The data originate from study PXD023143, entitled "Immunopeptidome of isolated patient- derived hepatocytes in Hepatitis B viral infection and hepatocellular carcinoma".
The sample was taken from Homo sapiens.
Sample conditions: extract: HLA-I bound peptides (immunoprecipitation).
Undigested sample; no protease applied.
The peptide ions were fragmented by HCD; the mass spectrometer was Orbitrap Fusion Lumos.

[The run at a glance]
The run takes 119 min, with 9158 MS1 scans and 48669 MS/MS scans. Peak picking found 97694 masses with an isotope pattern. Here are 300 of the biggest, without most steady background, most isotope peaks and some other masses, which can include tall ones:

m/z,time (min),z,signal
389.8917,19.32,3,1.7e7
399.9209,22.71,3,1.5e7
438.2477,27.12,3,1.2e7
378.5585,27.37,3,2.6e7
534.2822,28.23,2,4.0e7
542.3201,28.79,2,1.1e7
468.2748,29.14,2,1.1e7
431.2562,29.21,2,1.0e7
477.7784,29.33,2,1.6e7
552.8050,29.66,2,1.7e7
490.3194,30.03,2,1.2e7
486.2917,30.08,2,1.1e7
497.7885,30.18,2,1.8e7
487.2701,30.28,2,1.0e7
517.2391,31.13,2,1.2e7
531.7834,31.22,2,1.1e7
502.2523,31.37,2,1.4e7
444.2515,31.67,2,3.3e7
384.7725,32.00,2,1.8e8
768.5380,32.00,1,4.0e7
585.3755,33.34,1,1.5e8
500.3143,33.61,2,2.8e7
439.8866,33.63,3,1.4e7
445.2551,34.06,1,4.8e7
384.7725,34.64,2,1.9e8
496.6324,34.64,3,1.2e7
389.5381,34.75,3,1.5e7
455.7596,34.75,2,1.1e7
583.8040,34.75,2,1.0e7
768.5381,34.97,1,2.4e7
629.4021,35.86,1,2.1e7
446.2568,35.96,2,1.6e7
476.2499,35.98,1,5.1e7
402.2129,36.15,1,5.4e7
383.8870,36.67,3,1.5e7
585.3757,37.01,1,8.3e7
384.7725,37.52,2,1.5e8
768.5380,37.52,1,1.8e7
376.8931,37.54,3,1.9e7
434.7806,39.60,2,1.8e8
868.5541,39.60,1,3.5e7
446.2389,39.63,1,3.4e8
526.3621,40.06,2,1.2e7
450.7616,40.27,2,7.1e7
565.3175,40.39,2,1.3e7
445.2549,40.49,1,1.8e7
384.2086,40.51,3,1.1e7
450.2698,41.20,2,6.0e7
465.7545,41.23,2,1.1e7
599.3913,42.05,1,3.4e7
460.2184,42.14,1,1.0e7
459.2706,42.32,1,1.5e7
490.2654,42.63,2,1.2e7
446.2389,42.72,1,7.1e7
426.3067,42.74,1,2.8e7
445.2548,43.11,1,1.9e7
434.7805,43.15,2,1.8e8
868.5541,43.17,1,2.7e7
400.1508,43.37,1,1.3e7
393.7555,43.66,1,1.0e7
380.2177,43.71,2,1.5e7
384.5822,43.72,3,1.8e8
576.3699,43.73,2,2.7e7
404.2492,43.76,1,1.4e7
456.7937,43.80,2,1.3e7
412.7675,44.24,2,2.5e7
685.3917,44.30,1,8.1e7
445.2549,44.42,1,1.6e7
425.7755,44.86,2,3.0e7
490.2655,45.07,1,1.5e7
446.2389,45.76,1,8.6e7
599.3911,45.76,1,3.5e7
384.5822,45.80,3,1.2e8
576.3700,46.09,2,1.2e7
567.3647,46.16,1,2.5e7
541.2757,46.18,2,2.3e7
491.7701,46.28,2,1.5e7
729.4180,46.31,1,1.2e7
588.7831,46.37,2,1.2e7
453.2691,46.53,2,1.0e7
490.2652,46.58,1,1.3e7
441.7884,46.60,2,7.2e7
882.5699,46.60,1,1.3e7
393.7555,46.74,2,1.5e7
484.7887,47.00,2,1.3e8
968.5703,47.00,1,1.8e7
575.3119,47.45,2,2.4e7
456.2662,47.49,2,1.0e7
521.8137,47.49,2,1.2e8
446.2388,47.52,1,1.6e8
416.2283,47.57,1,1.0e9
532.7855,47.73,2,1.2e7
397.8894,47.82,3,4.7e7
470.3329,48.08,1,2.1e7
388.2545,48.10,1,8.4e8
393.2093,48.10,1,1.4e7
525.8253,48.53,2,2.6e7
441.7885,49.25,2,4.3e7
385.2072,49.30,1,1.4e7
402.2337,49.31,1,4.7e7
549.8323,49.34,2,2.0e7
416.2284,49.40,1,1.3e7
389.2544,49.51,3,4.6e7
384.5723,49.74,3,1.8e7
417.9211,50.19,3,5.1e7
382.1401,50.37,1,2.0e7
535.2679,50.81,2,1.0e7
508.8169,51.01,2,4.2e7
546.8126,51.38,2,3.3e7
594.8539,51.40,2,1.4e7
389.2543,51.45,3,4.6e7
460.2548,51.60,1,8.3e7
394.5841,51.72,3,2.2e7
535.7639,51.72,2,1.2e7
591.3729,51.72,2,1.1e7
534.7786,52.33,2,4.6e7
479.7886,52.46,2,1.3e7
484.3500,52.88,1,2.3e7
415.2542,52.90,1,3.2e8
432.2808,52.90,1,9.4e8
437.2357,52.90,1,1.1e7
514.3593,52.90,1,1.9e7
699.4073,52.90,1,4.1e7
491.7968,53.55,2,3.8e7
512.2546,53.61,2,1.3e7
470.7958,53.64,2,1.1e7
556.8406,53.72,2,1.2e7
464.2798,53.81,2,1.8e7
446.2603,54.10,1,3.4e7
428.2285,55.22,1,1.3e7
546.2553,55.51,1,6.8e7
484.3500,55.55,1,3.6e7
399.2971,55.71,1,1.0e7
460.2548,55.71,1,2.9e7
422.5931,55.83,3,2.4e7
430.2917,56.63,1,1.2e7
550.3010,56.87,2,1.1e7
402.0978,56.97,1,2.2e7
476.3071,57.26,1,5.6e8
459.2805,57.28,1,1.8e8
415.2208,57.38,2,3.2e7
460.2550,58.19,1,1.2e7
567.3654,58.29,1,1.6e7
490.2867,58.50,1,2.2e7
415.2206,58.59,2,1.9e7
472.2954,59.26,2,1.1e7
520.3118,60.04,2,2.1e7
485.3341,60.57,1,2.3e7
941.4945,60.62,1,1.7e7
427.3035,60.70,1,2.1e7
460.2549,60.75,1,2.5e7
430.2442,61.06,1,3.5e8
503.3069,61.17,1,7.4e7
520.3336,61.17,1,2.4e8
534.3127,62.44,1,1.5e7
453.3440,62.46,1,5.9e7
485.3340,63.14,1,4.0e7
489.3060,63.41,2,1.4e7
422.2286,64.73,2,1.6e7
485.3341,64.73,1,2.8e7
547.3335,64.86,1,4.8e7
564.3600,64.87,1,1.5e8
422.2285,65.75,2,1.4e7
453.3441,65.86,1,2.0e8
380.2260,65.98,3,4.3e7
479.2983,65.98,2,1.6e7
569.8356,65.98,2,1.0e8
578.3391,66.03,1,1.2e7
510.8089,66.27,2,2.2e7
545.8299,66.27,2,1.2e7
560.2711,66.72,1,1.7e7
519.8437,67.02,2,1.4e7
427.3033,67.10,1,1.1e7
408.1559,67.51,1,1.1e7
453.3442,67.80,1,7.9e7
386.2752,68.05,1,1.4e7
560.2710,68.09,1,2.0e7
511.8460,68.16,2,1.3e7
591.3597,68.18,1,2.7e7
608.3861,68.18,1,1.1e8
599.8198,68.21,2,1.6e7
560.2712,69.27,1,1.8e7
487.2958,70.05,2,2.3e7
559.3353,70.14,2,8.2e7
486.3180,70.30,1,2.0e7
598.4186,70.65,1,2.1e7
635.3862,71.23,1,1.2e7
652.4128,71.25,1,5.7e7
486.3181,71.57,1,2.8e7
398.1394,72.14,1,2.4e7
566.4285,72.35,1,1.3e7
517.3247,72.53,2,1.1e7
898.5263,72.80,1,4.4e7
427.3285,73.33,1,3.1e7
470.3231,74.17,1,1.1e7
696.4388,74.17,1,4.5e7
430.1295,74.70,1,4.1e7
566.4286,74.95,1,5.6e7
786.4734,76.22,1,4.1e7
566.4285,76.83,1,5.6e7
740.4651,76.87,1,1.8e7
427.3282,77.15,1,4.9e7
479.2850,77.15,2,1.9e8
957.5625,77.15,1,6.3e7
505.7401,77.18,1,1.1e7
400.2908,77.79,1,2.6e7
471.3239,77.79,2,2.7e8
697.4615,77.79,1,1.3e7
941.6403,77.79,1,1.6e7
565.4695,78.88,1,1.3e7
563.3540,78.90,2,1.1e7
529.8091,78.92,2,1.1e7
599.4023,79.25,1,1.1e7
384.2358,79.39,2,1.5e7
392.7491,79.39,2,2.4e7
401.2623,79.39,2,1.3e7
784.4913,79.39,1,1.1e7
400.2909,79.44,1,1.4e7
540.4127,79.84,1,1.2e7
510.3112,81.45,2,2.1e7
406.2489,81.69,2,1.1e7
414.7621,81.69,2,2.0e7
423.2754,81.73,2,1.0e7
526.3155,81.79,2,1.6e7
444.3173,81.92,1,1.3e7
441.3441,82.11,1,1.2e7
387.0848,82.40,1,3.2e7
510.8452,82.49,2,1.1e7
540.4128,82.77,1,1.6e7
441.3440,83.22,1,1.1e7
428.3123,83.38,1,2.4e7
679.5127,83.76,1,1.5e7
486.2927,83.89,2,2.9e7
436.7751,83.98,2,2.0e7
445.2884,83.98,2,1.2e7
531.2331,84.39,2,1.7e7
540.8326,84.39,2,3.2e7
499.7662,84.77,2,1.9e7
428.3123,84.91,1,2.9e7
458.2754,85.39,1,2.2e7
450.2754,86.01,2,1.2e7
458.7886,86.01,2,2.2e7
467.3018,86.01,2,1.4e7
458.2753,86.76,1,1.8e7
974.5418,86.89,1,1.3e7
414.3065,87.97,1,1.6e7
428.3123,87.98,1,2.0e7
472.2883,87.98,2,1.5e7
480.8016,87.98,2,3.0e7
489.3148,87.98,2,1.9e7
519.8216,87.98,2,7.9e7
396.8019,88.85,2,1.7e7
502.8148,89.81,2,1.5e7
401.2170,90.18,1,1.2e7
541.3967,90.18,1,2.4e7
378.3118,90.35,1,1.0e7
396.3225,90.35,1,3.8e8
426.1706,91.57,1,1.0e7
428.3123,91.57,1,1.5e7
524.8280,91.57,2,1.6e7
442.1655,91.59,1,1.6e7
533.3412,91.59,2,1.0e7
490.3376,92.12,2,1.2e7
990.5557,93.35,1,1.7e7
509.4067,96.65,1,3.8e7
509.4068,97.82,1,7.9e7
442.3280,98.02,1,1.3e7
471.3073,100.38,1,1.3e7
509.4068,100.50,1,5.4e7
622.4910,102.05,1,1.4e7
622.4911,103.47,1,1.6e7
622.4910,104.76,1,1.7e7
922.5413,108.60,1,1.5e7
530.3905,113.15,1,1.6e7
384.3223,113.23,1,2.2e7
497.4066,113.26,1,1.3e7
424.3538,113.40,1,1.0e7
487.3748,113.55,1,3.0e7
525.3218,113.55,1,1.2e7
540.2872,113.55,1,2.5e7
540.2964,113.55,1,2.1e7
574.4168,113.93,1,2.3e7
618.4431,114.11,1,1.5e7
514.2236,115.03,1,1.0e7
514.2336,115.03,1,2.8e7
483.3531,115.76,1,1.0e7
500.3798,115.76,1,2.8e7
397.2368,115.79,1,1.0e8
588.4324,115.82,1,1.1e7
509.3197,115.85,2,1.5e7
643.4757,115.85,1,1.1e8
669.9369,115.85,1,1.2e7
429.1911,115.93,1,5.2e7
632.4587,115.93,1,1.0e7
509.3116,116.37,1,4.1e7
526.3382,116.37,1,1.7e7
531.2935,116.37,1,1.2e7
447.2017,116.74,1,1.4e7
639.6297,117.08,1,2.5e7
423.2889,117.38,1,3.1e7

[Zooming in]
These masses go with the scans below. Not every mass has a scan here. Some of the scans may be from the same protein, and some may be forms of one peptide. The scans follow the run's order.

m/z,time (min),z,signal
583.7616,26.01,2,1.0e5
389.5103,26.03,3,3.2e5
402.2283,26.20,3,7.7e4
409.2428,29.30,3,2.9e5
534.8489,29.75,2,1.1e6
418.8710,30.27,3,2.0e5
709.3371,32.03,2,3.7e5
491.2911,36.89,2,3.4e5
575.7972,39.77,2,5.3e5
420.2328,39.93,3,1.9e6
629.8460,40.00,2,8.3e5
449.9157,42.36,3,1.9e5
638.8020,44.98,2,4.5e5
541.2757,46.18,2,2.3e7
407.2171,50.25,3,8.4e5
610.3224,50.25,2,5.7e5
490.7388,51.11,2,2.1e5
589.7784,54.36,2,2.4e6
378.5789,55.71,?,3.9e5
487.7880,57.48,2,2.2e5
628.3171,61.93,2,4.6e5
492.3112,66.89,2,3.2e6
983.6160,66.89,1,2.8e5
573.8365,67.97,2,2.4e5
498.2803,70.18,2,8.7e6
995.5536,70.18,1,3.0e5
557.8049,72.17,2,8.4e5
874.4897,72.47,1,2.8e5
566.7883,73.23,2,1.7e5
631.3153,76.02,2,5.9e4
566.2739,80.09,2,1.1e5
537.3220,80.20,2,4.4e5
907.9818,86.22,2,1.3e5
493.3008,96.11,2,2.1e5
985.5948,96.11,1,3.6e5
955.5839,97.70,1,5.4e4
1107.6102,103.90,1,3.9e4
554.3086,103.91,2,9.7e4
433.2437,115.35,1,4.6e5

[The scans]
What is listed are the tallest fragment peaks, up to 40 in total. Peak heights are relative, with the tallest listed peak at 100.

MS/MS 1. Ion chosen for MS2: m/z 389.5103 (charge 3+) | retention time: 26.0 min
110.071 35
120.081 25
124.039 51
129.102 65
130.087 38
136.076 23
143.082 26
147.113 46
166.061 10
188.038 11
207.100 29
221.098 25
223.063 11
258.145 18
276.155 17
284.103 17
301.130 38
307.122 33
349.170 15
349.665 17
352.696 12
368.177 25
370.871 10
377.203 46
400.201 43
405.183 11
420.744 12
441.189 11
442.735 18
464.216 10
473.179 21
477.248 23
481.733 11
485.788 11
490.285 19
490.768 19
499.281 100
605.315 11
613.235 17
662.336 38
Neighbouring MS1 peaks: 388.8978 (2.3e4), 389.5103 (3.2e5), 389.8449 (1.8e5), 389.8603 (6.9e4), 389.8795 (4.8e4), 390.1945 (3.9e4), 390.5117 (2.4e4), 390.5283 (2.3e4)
Call: GM[Oxidation]YHGDLTEK - firm
Source protein: TBC1 domain family member 9B (TBC1D9B, Q66K14)
Explained peaks: 110.071 -> Imm-H, 129.102 -> y(1)-H2O, 130.087 -> y(1)-NH3, 136.076 -> Imm-Y, 147.113 -> y(1), 258.145 -> y(2)-H2O, 276.155 -> y(2), 368.177 -> p-CH4SO^3+, 377.203 -> y(3), 400.201 -> y(7)^2+, 441.189 -> b(4)-CH4SO, 473.179 -> internal YHGD, 481.733 -> y(8)^2+, 490.285 -> y(4), 605.315 -> y(5), 613.235 -> b(6)-CH4SO, 662.336 -> y(6)

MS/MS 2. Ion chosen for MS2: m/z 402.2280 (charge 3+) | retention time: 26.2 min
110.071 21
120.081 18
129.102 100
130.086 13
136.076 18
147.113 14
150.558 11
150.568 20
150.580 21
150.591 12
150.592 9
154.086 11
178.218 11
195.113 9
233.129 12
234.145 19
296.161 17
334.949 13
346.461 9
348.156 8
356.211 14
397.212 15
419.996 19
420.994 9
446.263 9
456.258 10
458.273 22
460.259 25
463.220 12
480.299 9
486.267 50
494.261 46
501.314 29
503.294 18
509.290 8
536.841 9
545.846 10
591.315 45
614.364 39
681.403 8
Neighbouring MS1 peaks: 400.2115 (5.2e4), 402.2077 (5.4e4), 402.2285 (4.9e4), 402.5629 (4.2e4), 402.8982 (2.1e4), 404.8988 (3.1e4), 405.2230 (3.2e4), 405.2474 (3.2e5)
Call: RLSEKPPYSK - firm
Source protein: Pleckstrin homology-like domain family B member 2 (PHLDB2, Q86SQ0)
Explained peaks: 129.102 -> y(1)-H2O, 130.086 -> y(1)-NH3, 136.076 -> Imm-Y, 147.113 -> y(1), 234.145 -> y(2), 296.161 -> y(5)^2+, 348.156 -> internal PYS, 356.211 -> b(6)^2+, 397.212 -> y(3), 458.273 -> a(4), 486.267 -> b(4), 494.261 -> y(4), 591.315 -> y(5), 614.364 -> b(5)

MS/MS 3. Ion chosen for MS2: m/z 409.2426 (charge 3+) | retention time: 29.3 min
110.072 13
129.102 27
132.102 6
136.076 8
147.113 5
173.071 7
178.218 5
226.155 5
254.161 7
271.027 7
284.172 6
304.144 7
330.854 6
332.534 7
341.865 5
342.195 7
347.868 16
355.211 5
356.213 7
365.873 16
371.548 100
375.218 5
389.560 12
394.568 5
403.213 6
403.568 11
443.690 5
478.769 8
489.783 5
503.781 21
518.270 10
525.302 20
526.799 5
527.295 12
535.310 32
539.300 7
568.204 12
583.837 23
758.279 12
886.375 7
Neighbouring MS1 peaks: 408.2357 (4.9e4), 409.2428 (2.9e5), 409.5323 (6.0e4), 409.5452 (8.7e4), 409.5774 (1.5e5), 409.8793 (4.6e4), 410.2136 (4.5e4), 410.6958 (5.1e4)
Call: RPTLRERNAL - good
Source protein: BTB/POZ domain-containing protein 6 (BTBD6, Q96KE9)
Explained peaks: 132.102 -> y(1), 254.161 -> b(2), 355.211 -> b(3), 403.568 -> p-NH3^3+, 503.781 -> b(8)-NH3^2+, 526.799 -> y(9)-NH3^2+, 535.310 -> y(9)^2+, 539.300 -> b(9)-NH3^2+

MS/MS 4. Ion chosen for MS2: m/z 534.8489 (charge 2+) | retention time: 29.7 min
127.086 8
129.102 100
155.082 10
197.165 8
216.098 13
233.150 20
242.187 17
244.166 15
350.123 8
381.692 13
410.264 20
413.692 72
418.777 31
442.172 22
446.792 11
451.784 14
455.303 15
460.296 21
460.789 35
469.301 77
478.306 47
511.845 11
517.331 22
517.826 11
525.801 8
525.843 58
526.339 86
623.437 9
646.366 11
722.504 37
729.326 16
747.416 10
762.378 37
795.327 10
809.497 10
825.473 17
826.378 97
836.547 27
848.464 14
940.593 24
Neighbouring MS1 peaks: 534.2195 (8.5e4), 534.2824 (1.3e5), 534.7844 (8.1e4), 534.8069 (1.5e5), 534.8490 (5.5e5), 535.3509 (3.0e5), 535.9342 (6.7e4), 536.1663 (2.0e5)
Call: KPRKLVNTI - firm
Source protein: Regulator of nonsense transcripts 1 (UPF1, Q92900)
Explained peaks: 216.098 -> internal NT, 233.150 -> y(2), 242.187 -> internal KL, 410.264 -> b(7)-NH3^2+, 418.777 -> b(7)^2+, 460.296 -> b(8)-H2O^2+, 460.789 -> b(8)-NH3^2+, 469.301 -> b(8)^2+, 525.843 -> p-H2O^2+, 526.339 -> p-NH3^2+, 623.437 -> b(5), 722.504 -> b(6), 836.547 -> b(7), 940.593 -> y(8)

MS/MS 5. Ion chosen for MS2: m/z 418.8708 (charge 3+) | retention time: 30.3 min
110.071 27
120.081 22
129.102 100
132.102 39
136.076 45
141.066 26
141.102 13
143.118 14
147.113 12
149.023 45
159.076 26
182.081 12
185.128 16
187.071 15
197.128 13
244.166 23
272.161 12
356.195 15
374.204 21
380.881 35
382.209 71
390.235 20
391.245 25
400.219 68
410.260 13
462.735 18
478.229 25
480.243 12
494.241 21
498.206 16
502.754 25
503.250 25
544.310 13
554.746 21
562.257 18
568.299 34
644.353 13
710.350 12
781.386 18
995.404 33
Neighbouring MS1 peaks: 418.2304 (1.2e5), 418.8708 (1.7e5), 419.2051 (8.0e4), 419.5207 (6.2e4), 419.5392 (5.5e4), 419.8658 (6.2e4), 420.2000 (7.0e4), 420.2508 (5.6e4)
Call: GELSSADEKRY - firm
Source protein: Regulator of nonsense transcripts 1 (UPF1, Q92900)
Explained peaks: 136.076 -> Imm-Y, 159.076 -> a(2), 182.081 -> y(1), 187.071 -> b(2), 272.161 -> a(3), 478.229 -> y(8)^2+, 710.350 -> y(5), 781.386 -> y(6)

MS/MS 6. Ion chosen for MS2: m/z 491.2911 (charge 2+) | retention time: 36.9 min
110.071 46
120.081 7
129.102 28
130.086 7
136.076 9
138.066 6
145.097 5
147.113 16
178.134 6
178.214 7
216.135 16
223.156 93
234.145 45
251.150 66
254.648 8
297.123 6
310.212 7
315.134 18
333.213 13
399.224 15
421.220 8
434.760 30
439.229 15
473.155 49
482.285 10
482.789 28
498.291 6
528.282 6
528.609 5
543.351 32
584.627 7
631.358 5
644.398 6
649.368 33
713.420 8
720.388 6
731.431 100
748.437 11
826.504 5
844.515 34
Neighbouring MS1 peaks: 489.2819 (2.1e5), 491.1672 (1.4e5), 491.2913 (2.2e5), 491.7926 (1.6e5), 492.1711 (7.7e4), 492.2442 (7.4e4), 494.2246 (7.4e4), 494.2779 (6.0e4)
Call: HISTPLVSK - firm
Source protein: E3 ubiquitin-protein ligase pellino homolog 3 (PELI3, Q8N2H9)
Explained peaks: 110.071 -> Imm-H, 129.102 -> y(1)-H2O, 130.086 -> y(1)-NH3, 147.113 -> y(1), 216.135 -> y(2)-H2O, 223.156 -> a(2), 234.145 -> y(2), 251.150 -> b(2), 310.212 -> internal PLV, 333.213 -> y(3), 399.224 -> internal ISTP, 421.220 -> b(4)-H2O, 439.229 -> b(4), 482.285 -> p-H2O^2+, 543.351 -> y(5), 631.358 -> b(6)-H2O, 644.398 -> y(6), 649.368 -> b(6), 713.420 -> y(7)-H2O, 731.431 -> y(7), 748.437 -> b(7), 826.504 -> y(8)-H2O, 844.515 -> y(8)

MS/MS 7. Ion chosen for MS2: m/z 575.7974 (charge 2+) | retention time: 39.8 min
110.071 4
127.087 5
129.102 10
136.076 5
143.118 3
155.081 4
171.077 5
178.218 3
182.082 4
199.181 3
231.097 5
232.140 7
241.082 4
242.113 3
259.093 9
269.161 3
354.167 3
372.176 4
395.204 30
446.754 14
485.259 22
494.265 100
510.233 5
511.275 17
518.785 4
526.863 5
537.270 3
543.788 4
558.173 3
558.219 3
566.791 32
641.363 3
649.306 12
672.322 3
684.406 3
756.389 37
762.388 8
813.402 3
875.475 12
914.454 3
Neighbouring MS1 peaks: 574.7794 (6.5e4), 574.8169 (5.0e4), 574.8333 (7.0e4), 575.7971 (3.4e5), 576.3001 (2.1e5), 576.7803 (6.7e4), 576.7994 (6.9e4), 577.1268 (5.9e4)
Call: EELIRDGRY - firm
Source protein: DnaJ homolog subfamily C member 3 (DNAJC3, Q13217)
Explained peaks: 136.076 -> Imm-Y, 182.082 -> y(1), 231.097 -> a(2), 241.082 -> b(2)-H2O, 259.093 -> b(2), 354.167 -> b(3)-H2O, 372.176 -> b(3), 395.204 -> y(3), 446.754 -> y(7)^2+, 485.259 -> b(4), 510.233 -> y(4), 511.275 -> y(8)^2+, 566.791 -> p-H2O^2+, 641.363 -> b(5), 649.306 -> y(5)-NH3, 756.389 -> b(6), 762.388 -> y(6)-NH3, 875.475 -> y(7)-NH3

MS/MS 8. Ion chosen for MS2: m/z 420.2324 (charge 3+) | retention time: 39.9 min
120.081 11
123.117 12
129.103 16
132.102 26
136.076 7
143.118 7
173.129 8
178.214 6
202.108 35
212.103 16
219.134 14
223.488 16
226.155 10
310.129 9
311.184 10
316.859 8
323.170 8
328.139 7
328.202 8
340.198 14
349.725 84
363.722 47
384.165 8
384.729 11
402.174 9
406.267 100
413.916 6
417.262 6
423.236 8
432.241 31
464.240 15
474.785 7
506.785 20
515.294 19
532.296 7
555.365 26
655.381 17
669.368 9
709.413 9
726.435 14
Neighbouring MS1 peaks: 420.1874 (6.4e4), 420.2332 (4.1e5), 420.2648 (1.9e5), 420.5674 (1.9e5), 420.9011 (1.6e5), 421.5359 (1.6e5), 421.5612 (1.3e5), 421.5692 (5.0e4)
Call: KPNPNKTM[Oxidation]ISL - good
Source protein: Tyrosine aminotransferase (TAT, P17735)
Explained peaks: 132.102 -> y(1), 219.134 -> y(2), 226.155 -> b(2), 323.170 -> b(3)-NH3, 340.198 -> b(3), 464.240 -> b(8)^2+

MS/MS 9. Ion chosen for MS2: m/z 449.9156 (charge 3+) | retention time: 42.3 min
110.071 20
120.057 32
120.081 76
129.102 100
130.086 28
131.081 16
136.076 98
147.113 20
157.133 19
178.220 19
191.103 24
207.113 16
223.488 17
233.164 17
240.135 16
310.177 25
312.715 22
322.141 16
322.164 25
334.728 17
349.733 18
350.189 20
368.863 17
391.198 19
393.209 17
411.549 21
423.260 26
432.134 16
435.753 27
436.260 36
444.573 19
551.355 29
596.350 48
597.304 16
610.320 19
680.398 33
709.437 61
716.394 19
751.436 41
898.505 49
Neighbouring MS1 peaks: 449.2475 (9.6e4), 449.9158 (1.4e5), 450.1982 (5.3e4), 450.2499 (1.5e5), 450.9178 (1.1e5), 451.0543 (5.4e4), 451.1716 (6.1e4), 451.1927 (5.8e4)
Call: KSAYFAEKLYK - firm
Source protein: Annexin A4 (ANXA4, P09525)
Explained peaks: 120.081 -> Imm-F, 129.102 -> y(1)-H2O, 130.086 -> y(1)-NH3, 136.076 -> Imm-Y, 147.113 -> y(1), 310.177 -> y(2), 322.141 -> internal SAY, 423.260 -> y(3), 551.355 -> y(4), 597.304 -> b(5), 610.320 -> y(10)^2+, 680.398 -> y(5), 751.436 -> y(6), 898.505 -> y(7)

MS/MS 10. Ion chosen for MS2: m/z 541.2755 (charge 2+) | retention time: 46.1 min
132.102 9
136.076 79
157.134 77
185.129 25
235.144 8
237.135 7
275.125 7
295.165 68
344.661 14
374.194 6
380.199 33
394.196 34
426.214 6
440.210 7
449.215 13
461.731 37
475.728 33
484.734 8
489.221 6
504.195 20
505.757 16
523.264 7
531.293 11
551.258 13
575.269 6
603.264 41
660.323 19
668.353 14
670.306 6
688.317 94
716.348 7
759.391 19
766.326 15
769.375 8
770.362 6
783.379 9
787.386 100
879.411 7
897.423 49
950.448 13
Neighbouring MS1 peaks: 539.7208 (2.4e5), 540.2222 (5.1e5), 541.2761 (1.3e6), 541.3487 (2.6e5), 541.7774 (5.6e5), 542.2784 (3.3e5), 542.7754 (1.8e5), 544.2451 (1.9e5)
Call: ALNDHHVYL - firm
Source protein: Fructose-bisphosphate aldolase B (ALDOB, P05062)
Explained peaks: 132.102 -> y(1), 136.076 -> Imm-Y, 157.134 -> a(2), 185.129 -> b(2), 237.135 -> internal HV, 275.125 -> internal HH, 295.165 -> y(2), 344.661 -> b(6)^2+, 374.194 -> internal HHV, 394.196 -> b(7)^2+, 440.210 -> y(7)-H2O^2+, 449.215 -> y(7)^2+, 475.728 -> b(8)^2+, 489.221 -> internal DHHV, 504.195 -> internal NDHH, 505.757 -> y(8)^2+, 523.264 -> a(5), 531.293 -> y(4), 551.258 -> b(5), 660.323 -> a(6), 668.353 -> y(5), 670.306 -> b(6)-H2O, 688.317 -> b(6), 759.391 -> a(7), 769.375 -> b(7)-H2O, 770.362 -> b(7)-NH3, 783.379 -> y(6), 787.386 -> b(7), 879.411 -> y(7)-H2O, 897.423 -> y(7), 950.448 -> b(8)

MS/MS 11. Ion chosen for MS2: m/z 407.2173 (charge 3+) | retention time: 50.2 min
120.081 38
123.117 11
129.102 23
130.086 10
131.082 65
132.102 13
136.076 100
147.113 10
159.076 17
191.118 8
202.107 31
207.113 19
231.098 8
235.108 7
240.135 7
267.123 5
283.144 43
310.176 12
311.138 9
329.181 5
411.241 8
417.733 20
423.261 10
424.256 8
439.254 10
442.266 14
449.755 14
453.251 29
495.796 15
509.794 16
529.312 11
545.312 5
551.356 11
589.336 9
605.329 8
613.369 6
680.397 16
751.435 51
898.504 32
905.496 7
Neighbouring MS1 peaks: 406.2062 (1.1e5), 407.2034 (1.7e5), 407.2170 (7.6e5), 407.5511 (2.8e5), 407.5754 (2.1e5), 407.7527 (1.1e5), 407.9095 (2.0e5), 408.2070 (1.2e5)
Against scan 9, the neutral mass is about 128.09 Da lighter. Shared peaks include that scan's y(1), y(2), y(3), y(4), y(5), y(6) and y(7).
Call: SAYFAEKLYK - firm
Source protein: Annexin A4 (ANXA4, P09525)
Explained peaks: 120.081 -> Imm-F, 129.102 -> y(1)-H2O, 130.086 -> y(1)-NH3, 131.082 -> a(2), 136.076 -> Imm-Y, 147.113 -> y(1), 159.076 -> b(2), 207.113 -> internal AY-CO, 235.108 -> internal AY, 283.144 -> internal YF-CO, 310.176 -> y(2), 311.138 -> internal YF, 329.181 -> internal AEK, 423.261 -> y(3), 442.266 -> internal AEKL, 449.755 -> y(7)^2+, 551.356 -> y(4), 680.397 -> y(5), 751.435 -> y(6), 898.504 -> y(7)

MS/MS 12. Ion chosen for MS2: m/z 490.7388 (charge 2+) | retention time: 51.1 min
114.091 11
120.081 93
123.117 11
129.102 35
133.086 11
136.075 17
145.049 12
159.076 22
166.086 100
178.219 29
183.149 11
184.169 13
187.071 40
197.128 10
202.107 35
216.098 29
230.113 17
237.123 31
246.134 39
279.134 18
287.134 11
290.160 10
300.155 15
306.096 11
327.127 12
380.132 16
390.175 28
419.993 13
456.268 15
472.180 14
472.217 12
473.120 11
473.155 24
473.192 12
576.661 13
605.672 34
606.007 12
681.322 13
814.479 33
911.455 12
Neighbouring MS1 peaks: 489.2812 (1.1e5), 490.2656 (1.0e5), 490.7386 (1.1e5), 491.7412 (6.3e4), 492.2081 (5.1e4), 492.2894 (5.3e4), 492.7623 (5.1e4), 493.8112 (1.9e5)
Call: GEITQSQAF - firm
Source protein: Vacuolar protein sorting-associated protein 26B (VPS26B, Q4G0F5)
Explained peaks: 120.081 -> Imm-F, 159.076 -> a(2), 166.086 -> y(1), 187.071 -> b(2), 237.123 -> y(2), 287.134 -> internal SQA, 300.155 -> b(3), 681.322 -> y(6)

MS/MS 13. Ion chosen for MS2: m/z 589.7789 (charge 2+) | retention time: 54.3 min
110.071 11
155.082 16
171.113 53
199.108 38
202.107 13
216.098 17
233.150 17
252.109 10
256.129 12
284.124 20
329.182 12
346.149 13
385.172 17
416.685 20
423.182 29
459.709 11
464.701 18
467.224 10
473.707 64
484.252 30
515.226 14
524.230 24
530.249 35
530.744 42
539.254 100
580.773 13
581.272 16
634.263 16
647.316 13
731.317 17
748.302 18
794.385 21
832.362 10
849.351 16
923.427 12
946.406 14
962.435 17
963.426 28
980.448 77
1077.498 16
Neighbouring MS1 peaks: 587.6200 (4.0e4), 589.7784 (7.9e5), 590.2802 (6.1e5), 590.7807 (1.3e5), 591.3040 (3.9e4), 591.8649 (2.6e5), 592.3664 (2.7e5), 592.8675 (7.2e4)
Call: TPGEFYHNTL - firm
Source protein: Tyrosine aminotransferase (TAT, P17735)
Explained peaks: 110.071 -> Imm-H, 155.082 -> internal PG, 171.113 -> a(2), 199.108 -> b(2), 216.098 -> internal NT, 233.150 -> y(2), 252.109 -> internal HN, 256.129 -> b(3), 284.124 -> internal PGE, 329.182 -> y(3)-H2O, 385.172 -> b(4), 416.685 -> b(7)^2+, 464.701 -> b(8)-H2O^2+, 467.224 -> y(4)-NH3, 473.707 -> b(8)^2+, 484.252 -> y(4), 515.226 -> b(9)-H2O^2+, 524.230 -> b(9)^2+, 530.249 -> y(9)-H2O^2+, 530.744 -> y(9)-NH3^2+, 539.254 -> y(9)^2+, 580.773 -> p-H2O^2+, 581.272 -> p-H2O^2+ M+1, 647.316 -> y(5), 731.317 -> internal PGEFYH, 794.385 -> y(6), 832.362 -> b(7), 923.427 -> y(7), 946.406 -> b(8), 962.435 -> y(8)-H2O, 963.426 -> y(8)-NH3, 980.448 -> y(8), 1077.498 -> y(9)

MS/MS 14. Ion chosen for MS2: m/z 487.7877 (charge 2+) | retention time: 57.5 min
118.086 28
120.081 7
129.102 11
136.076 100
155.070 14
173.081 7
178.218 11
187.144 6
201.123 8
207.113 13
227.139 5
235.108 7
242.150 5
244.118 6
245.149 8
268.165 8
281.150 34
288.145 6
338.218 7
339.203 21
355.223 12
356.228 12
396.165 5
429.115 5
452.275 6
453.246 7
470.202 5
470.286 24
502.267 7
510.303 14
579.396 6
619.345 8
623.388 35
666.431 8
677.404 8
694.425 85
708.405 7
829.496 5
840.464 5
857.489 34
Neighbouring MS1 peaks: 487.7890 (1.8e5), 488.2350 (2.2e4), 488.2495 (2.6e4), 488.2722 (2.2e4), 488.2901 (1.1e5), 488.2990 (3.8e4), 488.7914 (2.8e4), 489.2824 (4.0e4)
Call: KLNPGIAYV - firm
Source protein: TBC1 domain family member 13 (TBC1D13, Q9NVG8)
Explained peaks: 118.086 -> y(1), 136.076 -> Imm-Y, 207.113 -> internal AY-CO, 235.108 -> internal AY, 242.150 -> internal GIA, 268.165 -> internal PGI, 281.150 -> y(2), 338.218 -> b(3)-H2O, 339.203 -> b(3)-NH3, 356.228 -> b(3), 502.267 -> internal PGIAY, 510.303 -> b(5), 619.345 -> y(6), 623.388 -> b(6), 666.431 -> a(7), 677.404 -> b(7)-NH3, 694.425 -> b(7), 829.496 -> a(8), 840.464 -> b(8)-NH3, 857.489 -> b(8)

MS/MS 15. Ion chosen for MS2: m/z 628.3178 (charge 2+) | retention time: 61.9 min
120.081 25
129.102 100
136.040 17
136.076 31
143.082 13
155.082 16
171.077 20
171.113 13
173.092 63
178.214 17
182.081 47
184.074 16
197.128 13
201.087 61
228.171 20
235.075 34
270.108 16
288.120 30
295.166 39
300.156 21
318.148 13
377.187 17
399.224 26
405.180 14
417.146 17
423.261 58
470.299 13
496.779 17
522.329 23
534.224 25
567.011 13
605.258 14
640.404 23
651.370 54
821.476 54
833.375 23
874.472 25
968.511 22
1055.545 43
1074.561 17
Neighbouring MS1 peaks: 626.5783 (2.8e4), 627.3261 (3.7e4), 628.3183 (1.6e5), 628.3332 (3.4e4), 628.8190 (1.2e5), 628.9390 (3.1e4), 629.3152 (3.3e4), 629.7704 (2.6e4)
Call: AESM[Oxidation]GIEVKLY - firm
Source protein: Tyrosine aminotransferase (TAT, P17735)
Explained peaks: 136.076 -> Imm-Y, 171.113 -> internal GI, 173.092 -> a(2), 182.081 -> y(1), 201.087 -> b(2), 228.171 -> internal VK, 235.075 -> internal SM[Oxidation], 270.108 -> b(3)-H2O, 288.120 -> b(3), 295.166 -> y(2), 300.156 -> internal GIE, 318.148 -> internal M[Oxidation]GI, 399.224 -> internal GIEV, 405.180 -> internal SM[Oxidation]GI, 417.146 -> b(4)-H2O, 423.261 -> y(3), 470.299 -> internal IEVK, 522.329 -> y(4), 605.258 -> b(6), 651.370 -> y(5), 821.476 -> y(7), 833.375 -> b(8), 968.511 -> y(8), 1055.545 -> y(9), 1074.561 -> b(10)

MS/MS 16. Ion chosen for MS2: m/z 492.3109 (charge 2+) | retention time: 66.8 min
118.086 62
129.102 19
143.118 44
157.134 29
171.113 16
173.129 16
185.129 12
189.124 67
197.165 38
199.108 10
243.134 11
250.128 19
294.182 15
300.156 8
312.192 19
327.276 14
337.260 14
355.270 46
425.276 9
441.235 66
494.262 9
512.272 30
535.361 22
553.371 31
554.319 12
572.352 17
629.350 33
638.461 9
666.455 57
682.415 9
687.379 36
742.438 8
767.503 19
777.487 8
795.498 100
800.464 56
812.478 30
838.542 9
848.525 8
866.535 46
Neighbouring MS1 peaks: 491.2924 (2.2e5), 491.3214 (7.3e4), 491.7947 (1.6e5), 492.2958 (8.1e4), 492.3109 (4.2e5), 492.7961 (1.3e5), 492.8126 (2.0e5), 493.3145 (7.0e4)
Call: KILPTLEAV - firm
Source protein: Interleukin enhancer-binding factor 2 (ILF2, Q12905)
Explained peaks: 118.086 -> y(1), 171.113 -> y(2)-H2O, 189.124 -> y(2), 199.108 -> internal PT, 243.134 -> internal LE, 294.182 -> internal LPT-H2O, 300.156 -> y(3)-H2O, 312.192 -> internal LPT, 327.276 -> a(3), 337.260 -> b(3)-H2O, 355.270 -> b(3), 425.276 -> internal ILPT, 441.235 -> internal PTLE, 512.272 -> internal PTLEA, 535.361 -> b(5)-H2O, 553.371 -> b(5), 629.350 -> y(6), 638.461 -> a(6), 666.455 -> b(6), 742.438 -> y(7), 767.503 -> a(7), 777.487 -> b(7)-H2O, 795.498 -> b(7), 838.542 -> a(8), 848.525 -> b(8)-H2O, 866.535 -> b(8)

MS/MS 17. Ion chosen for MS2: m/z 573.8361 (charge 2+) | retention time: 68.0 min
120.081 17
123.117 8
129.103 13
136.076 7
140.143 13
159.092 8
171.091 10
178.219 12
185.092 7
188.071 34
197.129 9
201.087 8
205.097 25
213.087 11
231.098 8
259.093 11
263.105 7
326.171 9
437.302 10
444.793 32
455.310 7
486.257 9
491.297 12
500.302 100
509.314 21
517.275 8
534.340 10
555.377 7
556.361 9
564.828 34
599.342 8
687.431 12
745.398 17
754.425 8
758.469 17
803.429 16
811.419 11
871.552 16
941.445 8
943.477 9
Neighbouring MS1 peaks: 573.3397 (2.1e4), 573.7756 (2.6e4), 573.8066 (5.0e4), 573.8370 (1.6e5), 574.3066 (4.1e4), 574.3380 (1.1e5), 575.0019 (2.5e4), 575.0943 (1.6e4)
Call: LQDQKVLFR - speculative
Source protein: F-box only protein 40 (FBXO40, Q9UH90), if the peptide is right
Explained peaks: 120.081 -> Imm-F, 534.340 -> y(4), 564.828 -> p-H2O^2+

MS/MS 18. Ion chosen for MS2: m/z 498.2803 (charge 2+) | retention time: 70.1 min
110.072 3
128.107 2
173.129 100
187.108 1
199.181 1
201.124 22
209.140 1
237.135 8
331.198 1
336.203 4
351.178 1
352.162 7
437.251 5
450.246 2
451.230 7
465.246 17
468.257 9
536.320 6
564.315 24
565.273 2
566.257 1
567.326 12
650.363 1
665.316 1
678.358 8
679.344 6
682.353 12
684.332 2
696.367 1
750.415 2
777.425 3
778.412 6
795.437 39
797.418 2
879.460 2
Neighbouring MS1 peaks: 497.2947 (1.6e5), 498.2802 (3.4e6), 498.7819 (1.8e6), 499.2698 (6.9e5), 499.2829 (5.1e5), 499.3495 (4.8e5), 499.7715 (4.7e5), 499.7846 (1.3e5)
Call: SILDVHVNV - firm
Source protein: Tyrosine aminotransferase (TAT, P17735)
Explained peaks: 110.072 -> Imm-H, 173.129 -> a(2), 201.124 -> b(2), 209.140 -> internal VH-CO, 237.135 -> internal VH, 331.198 -> y(3), 336.203 -> internal VHV, 351.178 -> internal HVN, 352.162 -> internal DVH, 450.246 -> y(4)-H2O, 451.230 -> y(4)-NH3, 465.246 -> internal LDVH, 468.257 -> y(4), 567.326 -> y(5), 682.353 -> y(6), 777.425 -> y(7)-H2O, 778.412 -> y(7)-NH3, 795.437 -> y(7)

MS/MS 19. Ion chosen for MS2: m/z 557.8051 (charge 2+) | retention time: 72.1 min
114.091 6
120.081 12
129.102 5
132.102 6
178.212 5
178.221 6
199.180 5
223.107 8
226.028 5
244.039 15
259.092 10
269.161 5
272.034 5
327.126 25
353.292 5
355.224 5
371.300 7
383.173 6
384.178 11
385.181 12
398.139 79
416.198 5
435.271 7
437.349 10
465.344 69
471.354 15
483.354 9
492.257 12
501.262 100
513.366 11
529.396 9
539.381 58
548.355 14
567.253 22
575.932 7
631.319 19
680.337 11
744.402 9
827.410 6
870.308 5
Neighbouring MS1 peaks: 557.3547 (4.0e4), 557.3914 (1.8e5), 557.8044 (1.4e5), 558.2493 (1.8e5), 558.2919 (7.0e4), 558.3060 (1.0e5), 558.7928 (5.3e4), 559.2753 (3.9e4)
Call: [Gln->pyro-Glu]-QPRSDIFRL - good
Source protein: ATP-binding cassette sub-family G member 8 (ABCG8, Q9H221)
Explained peaks: 114.091 -> y(1)-H2O, 120.081 -> Imm-F, 132.102 -> y(1), 435.271 -> y(3), 492.257 -> b(8)^2+, 548.355 -> y(4), 567.253 -> b(5), 680.337 -> b(6), 827.410 -> b(7)

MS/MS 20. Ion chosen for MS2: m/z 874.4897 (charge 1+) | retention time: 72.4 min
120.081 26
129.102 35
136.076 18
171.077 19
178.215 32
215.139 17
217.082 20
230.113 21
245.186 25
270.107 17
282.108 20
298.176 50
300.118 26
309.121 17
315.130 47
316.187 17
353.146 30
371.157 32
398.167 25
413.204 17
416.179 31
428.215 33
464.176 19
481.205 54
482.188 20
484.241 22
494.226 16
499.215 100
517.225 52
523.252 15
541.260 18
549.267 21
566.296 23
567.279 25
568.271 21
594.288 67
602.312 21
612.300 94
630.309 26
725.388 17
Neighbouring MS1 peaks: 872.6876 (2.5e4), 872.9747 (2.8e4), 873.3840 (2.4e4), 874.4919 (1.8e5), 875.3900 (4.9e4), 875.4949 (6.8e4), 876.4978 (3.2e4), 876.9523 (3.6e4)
Call: GAADTTIIL - firm
Source protein: Peroxisomal multifunctional enzyme type 2 (HSD17B4, P51659)
Explained peaks: 245.186 -> y(2), 298.176 -> internal TTI-H2O, 315.130 -> b(4), 316.187 -> internal TTI, 398.167 -> b(5)-H2O, 416.179 -> b(5), 499.215 -> b(6)-H2O, 517.225 -> b(6), 602.312 -> a(7), 612.300 -> b(7)-H2O, 630.309 -> b(7), 725.388 -> b(8)-H2O

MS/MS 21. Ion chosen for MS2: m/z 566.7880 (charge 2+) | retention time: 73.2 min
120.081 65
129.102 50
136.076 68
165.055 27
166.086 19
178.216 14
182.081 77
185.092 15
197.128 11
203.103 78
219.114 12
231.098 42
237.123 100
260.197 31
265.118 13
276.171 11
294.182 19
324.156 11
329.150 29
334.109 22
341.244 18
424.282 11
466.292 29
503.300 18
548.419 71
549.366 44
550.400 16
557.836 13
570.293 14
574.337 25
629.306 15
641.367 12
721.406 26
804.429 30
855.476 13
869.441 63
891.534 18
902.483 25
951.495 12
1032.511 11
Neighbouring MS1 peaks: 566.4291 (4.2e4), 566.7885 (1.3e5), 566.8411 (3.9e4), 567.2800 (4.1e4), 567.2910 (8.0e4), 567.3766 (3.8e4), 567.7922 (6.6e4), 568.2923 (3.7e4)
Call: TENFKIAFY - firm
Source protein: Toll-like receptor 7 (TLR7, Q9NYK1)
Explained peaks: 120.081 -> Imm-F, 136.076 -> Imm-Y, 182.081 -> y(1), 203.103 -> a(2), 231.098 -> b(2), 329.150 -> y(2), 503.300 -> internal NFKI, 641.367 -> y(5), 804.429 -> b(7), 902.483 -> y(7), 951.495 -> b(8)

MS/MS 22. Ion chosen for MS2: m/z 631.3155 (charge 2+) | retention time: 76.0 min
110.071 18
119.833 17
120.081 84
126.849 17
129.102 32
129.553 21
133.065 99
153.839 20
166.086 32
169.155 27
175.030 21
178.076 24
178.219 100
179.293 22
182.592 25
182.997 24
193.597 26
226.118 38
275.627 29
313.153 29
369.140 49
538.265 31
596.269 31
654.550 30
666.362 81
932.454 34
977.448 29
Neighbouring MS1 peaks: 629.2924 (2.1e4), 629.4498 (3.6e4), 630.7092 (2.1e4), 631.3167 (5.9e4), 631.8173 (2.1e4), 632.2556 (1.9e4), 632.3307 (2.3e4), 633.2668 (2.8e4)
Call: [Gln->pyro-Glu]-QEQNIKPQFF - firm
Source protein: TBC1 domain family member 13 (TBC1D13, Q9NVG8)
Explained peaks: 120.081 -> Imm-F, 166.086 -> y(1), 313.153 -> y(2), 369.140 -> b(3), 538.265 -> y(4), 596.269 -> b(5), 666.362 -> y(5), 932.454 -> b(8)-NH3

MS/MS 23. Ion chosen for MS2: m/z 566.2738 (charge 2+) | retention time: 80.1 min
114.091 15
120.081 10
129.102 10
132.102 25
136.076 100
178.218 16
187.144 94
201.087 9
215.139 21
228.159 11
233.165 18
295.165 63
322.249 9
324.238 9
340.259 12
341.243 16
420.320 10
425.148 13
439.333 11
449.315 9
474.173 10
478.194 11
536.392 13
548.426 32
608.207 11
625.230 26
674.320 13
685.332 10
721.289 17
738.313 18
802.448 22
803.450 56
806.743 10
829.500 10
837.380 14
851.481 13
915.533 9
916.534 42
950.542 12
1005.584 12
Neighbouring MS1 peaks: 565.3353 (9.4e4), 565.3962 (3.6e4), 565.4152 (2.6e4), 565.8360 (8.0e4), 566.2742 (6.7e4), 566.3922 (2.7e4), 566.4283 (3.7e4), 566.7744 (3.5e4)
Call: AENYM[Oxidation]IVYL - firm
Source protein: BCL2/adenovirus E1B 19 kDa protein-interacting protein 2 (BNIP2, Q12982)
Explained peaks: 114.091 -> y(1)-H2O, 132.102 -> y(1), 136.076 -> Imm-Y, 201.087 -> b(2), 295.165 -> y(2), 425.148 -> internal NYM[Oxidation], 478.194 -> b(4), 608.207 -> b(5)-NH3, 625.230 -> b(5), 721.289 -> b(6)-NH3, 738.313 -> b(6), 837.380 -> b(7)

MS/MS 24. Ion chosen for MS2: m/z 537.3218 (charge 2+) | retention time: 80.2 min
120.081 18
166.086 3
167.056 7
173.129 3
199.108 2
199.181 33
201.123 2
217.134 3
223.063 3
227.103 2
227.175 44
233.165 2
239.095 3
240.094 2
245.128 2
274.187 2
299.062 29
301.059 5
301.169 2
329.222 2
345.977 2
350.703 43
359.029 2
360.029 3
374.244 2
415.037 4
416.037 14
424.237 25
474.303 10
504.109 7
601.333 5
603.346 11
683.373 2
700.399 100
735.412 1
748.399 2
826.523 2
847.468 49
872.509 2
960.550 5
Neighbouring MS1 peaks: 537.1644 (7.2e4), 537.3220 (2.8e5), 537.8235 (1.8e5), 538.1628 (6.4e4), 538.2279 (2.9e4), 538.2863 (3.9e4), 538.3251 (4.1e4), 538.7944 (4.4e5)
Call: LLFPESIRV - firm
Source protein: TBC1 domain family member 9B (TBC1D9B, Q66K14)
Explained peaks: 120.081 -> Imm-F, 173.129 -> internal SI-CO, 199.108 -> internal PE-CO, 199.181 -> a(2), 201.123 -> internal SI, 217.134 -> internal FP-CO, 227.103 -> internal PE, 227.175 -> b(2), 245.128 -> internal FP, 274.187 -> y(2), 350.703 -> y(6)^2+, 374.244 -> b(3), 424.237 -> y(7)^2+, 474.303 -> y(4), 603.346 -> y(5), 683.373 -> y(6)-NH3, 700.399 -> y(6), 847.468 -> y(7), 960.550 -> y(8)

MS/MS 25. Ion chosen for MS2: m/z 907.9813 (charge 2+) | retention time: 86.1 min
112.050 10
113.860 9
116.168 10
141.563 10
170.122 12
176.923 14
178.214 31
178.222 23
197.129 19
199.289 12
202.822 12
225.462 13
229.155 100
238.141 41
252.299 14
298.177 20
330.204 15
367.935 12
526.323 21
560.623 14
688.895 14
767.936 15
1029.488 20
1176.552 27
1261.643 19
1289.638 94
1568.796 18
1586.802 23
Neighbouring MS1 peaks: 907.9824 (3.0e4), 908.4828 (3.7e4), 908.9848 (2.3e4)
Call: unassigned

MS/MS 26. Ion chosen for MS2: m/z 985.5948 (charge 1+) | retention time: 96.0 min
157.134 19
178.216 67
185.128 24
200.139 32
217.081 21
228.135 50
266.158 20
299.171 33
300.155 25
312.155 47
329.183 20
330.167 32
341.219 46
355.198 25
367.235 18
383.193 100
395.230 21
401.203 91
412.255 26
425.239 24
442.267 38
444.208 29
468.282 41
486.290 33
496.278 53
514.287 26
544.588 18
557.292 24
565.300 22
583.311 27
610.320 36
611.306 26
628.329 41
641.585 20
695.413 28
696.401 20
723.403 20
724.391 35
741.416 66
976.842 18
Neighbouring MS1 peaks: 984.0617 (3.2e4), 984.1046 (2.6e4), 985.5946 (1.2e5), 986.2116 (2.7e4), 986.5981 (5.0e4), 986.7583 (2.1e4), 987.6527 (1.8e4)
Call: ALDTINILL - firm
Source protein: AT-rich interactive domain-containing protein 1A (ARID1A, O14497) (or a close relative)
Explained peaks: 157.134 -> a(2), 185.128 -> b(2), 200.139 -> internal IN-CO, 217.081 -> internal DT, 228.135 -> internal IN, 300.155 -> b(3), 312.155 -> internal LDT-H2O, 329.183 -> internal TIN, 330.167 -> internal LDT, 341.219 -> internal INI, 383.193 -> b(4)-H2O, 401.203 -> b(4), 442.267 -> internal TINI, 444.208 -> internal DTIN, 486.290 -> a(5), 496.278 -> b(5)-H2O, 514.287 -> b(5), 610.320 -> b(6)-H2O, 611.306 -> b(6)-NH3, 628.329 -> b(6), 723.403 -> b(7)-H2O, 724.391 -> b(7)-NH3, 741.416 -> b(7)

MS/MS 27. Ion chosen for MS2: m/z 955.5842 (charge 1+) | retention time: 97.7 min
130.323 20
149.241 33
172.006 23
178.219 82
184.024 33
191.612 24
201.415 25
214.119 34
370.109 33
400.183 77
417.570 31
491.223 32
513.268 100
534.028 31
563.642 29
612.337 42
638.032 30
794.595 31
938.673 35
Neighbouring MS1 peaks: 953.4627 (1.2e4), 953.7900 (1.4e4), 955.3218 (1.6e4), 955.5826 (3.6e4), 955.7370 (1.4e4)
Call: NVADLVVIL - fair; else VEGGGLVVIL - speculative
Source protein: Interleukin enhancer-binding factor 2 (ILF2, Q12905), if the peptide is right
Explained peaks (first sequence): 214.119 -> b(2), 400.183 -> b(4), 513.268 -> b(5), 612.337 -> b(6)

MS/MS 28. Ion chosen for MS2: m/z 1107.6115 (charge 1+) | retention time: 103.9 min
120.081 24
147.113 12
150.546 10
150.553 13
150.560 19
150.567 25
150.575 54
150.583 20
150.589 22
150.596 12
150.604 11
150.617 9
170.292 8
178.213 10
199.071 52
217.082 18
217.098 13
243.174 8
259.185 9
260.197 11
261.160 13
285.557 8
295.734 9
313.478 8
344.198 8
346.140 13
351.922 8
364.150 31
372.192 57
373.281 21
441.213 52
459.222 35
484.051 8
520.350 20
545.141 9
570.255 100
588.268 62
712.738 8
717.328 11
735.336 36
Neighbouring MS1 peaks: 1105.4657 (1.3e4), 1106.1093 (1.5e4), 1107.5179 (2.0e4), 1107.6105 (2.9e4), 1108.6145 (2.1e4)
Call: [Gln->pyro-Glu]-QIFSEFLLK - firm
Source protein: Dual E2 ubiquitin-conjugating enzyme/E3 ubiquitin-protein ligase BIRC6 (BIRC6, Q9NR09)
Explained peaks: 120.081 -> Imm-F, 147.113 -> y(1), 199.071 -> internal SE-H2O, 217.082 -> internal SE, 260.197 -> y(2), 261.160 -> internal IF, 344.198 -> a(3), 346.140 -> internal FSE-H2O, 364.150 -> internal FSE, 372.192 -> b(3), 373.281 -> y(3), 441.213 -> b(4)-H2O, 459.222 -> b(4), 520.350 -> y(4), 570.255 -> b(5)-H2O, 588.268 -> b(5), 717.328 -> b(6)-H2O, 735.336 -> b(6)

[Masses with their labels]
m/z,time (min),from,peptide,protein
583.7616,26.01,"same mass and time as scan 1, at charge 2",GM[Oxidation]YHGDLTEK,TBC1D9B
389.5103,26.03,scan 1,GM[Oxidation]YHGDLTEK,TBC1D9B
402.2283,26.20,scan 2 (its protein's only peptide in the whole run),RLSEKPPYSK,PHLDB2 (rests on one peptide)
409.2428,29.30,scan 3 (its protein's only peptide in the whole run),RPTLRERNAL,BTBD6 (rests on one peptide)
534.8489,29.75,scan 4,KPRKLVNTI,UPF1
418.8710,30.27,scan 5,GELSSADEKRY,UPF1
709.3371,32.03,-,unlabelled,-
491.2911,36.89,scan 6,HISTPLVSK,PELI3
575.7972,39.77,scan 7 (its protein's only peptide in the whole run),EELIRDGRY,DNAJC3 (rests on one peptide)
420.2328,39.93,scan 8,KPNPNKTM[Oxidation]ISL,TAT
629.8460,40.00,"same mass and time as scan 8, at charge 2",KPNPNKTM[Oxidation]ISL,TAT
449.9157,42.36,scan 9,KSAYFAEKLYK,ANXA4
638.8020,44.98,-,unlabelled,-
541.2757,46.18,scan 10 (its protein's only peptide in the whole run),ALNDHHVYL,ALDOB (rests on one peptide)
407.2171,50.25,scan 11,SAYFAEKLYK,ANXA4
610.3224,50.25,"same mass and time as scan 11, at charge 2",SAYFAEKLYK,ANXA4
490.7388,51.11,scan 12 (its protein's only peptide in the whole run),GEITQSQAF,VPS26B (rests on one peptide)
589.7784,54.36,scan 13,TPGEFYHNTL,TAT
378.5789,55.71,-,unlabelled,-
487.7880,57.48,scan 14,KLNPGIAYV,TBC1D13
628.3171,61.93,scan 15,AESM[Oxidation]GIEVKLY,TAT
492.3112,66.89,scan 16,KILPTLEAV,ILF2
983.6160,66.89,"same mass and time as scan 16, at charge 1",KILPTLEAV,ILF2
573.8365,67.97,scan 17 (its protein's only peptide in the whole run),LQDQKVLFR (only a guess),"FBXO40, if the peptide is right (rests on one peptide)"
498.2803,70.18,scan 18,SILDVHVNV,TAT
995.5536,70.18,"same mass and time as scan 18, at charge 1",SILDVHVNV,TAT
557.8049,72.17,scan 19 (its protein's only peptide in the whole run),[Gln->pyro-Glu]-QPRSDIFRL,ABCG8 (rests on one peptide)
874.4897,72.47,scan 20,GAADTTIIL,HSD17B4
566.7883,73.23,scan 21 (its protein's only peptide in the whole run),TENFKIAFY,TLR7 (rests on one peptide)
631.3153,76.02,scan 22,[Gln->pyro-Glu]-QEQNIKPQFF,TBC1D13
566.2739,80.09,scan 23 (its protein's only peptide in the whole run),AENYM[Oxidation]IVYL,BNIP2 (rests on one peptide)
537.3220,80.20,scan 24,LLFPESIRV,TBC1D9B
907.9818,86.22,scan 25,unlabelled,-
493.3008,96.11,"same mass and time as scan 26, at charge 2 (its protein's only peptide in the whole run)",ALDTINILL,ARID1A (or a close relative) (rests on one peptide)
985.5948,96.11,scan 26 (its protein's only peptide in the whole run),ALDTINILL,ARID1A (or a close relative) (rests on one peptide)
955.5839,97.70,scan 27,NVADLVVIL (uncertain),"ILF2, if the peptide is right"
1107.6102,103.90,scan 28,[Gln->pyro-Glu]-QIFSEFLLK,BIRC6
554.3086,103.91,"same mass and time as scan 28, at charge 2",[Gln->pyro-Glu]-QIFSEFLLK,BIRC6
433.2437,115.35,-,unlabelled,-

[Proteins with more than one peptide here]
- Scans 1 and 24: 2 peptides of TBC1 domain family member 9B (TBC1D9B, Q66K14). These scans cover residues 211-219 and 910-919 of its 1250 residues.
- Scans 4 and 5: 2 peptides of Regulator of nonsense transcripts 1 (UPF1, Q92900). These scans cover residues 596-606 and 926-934 of its 1129 residues.
- Scans 8, 13, 15 and 18: 4 peptides of Tyrosine aminotransferase (TAT, P17735). These scans cover residues 16-24, 66-76, 176-186 and 334-343 of its 454 residues.
- Scans 9 and 11: 2 peptides of Annexin A4 (ANXA4, P09525). These scans cover residues 246-256 of its 319 residues.
- Scans 14 and 22: 2 peptides of TBC1 domain family member 13 (TBC1D13, Q9NVG8). These scans cover residues 220-228 and 307-316 of its 400 residues.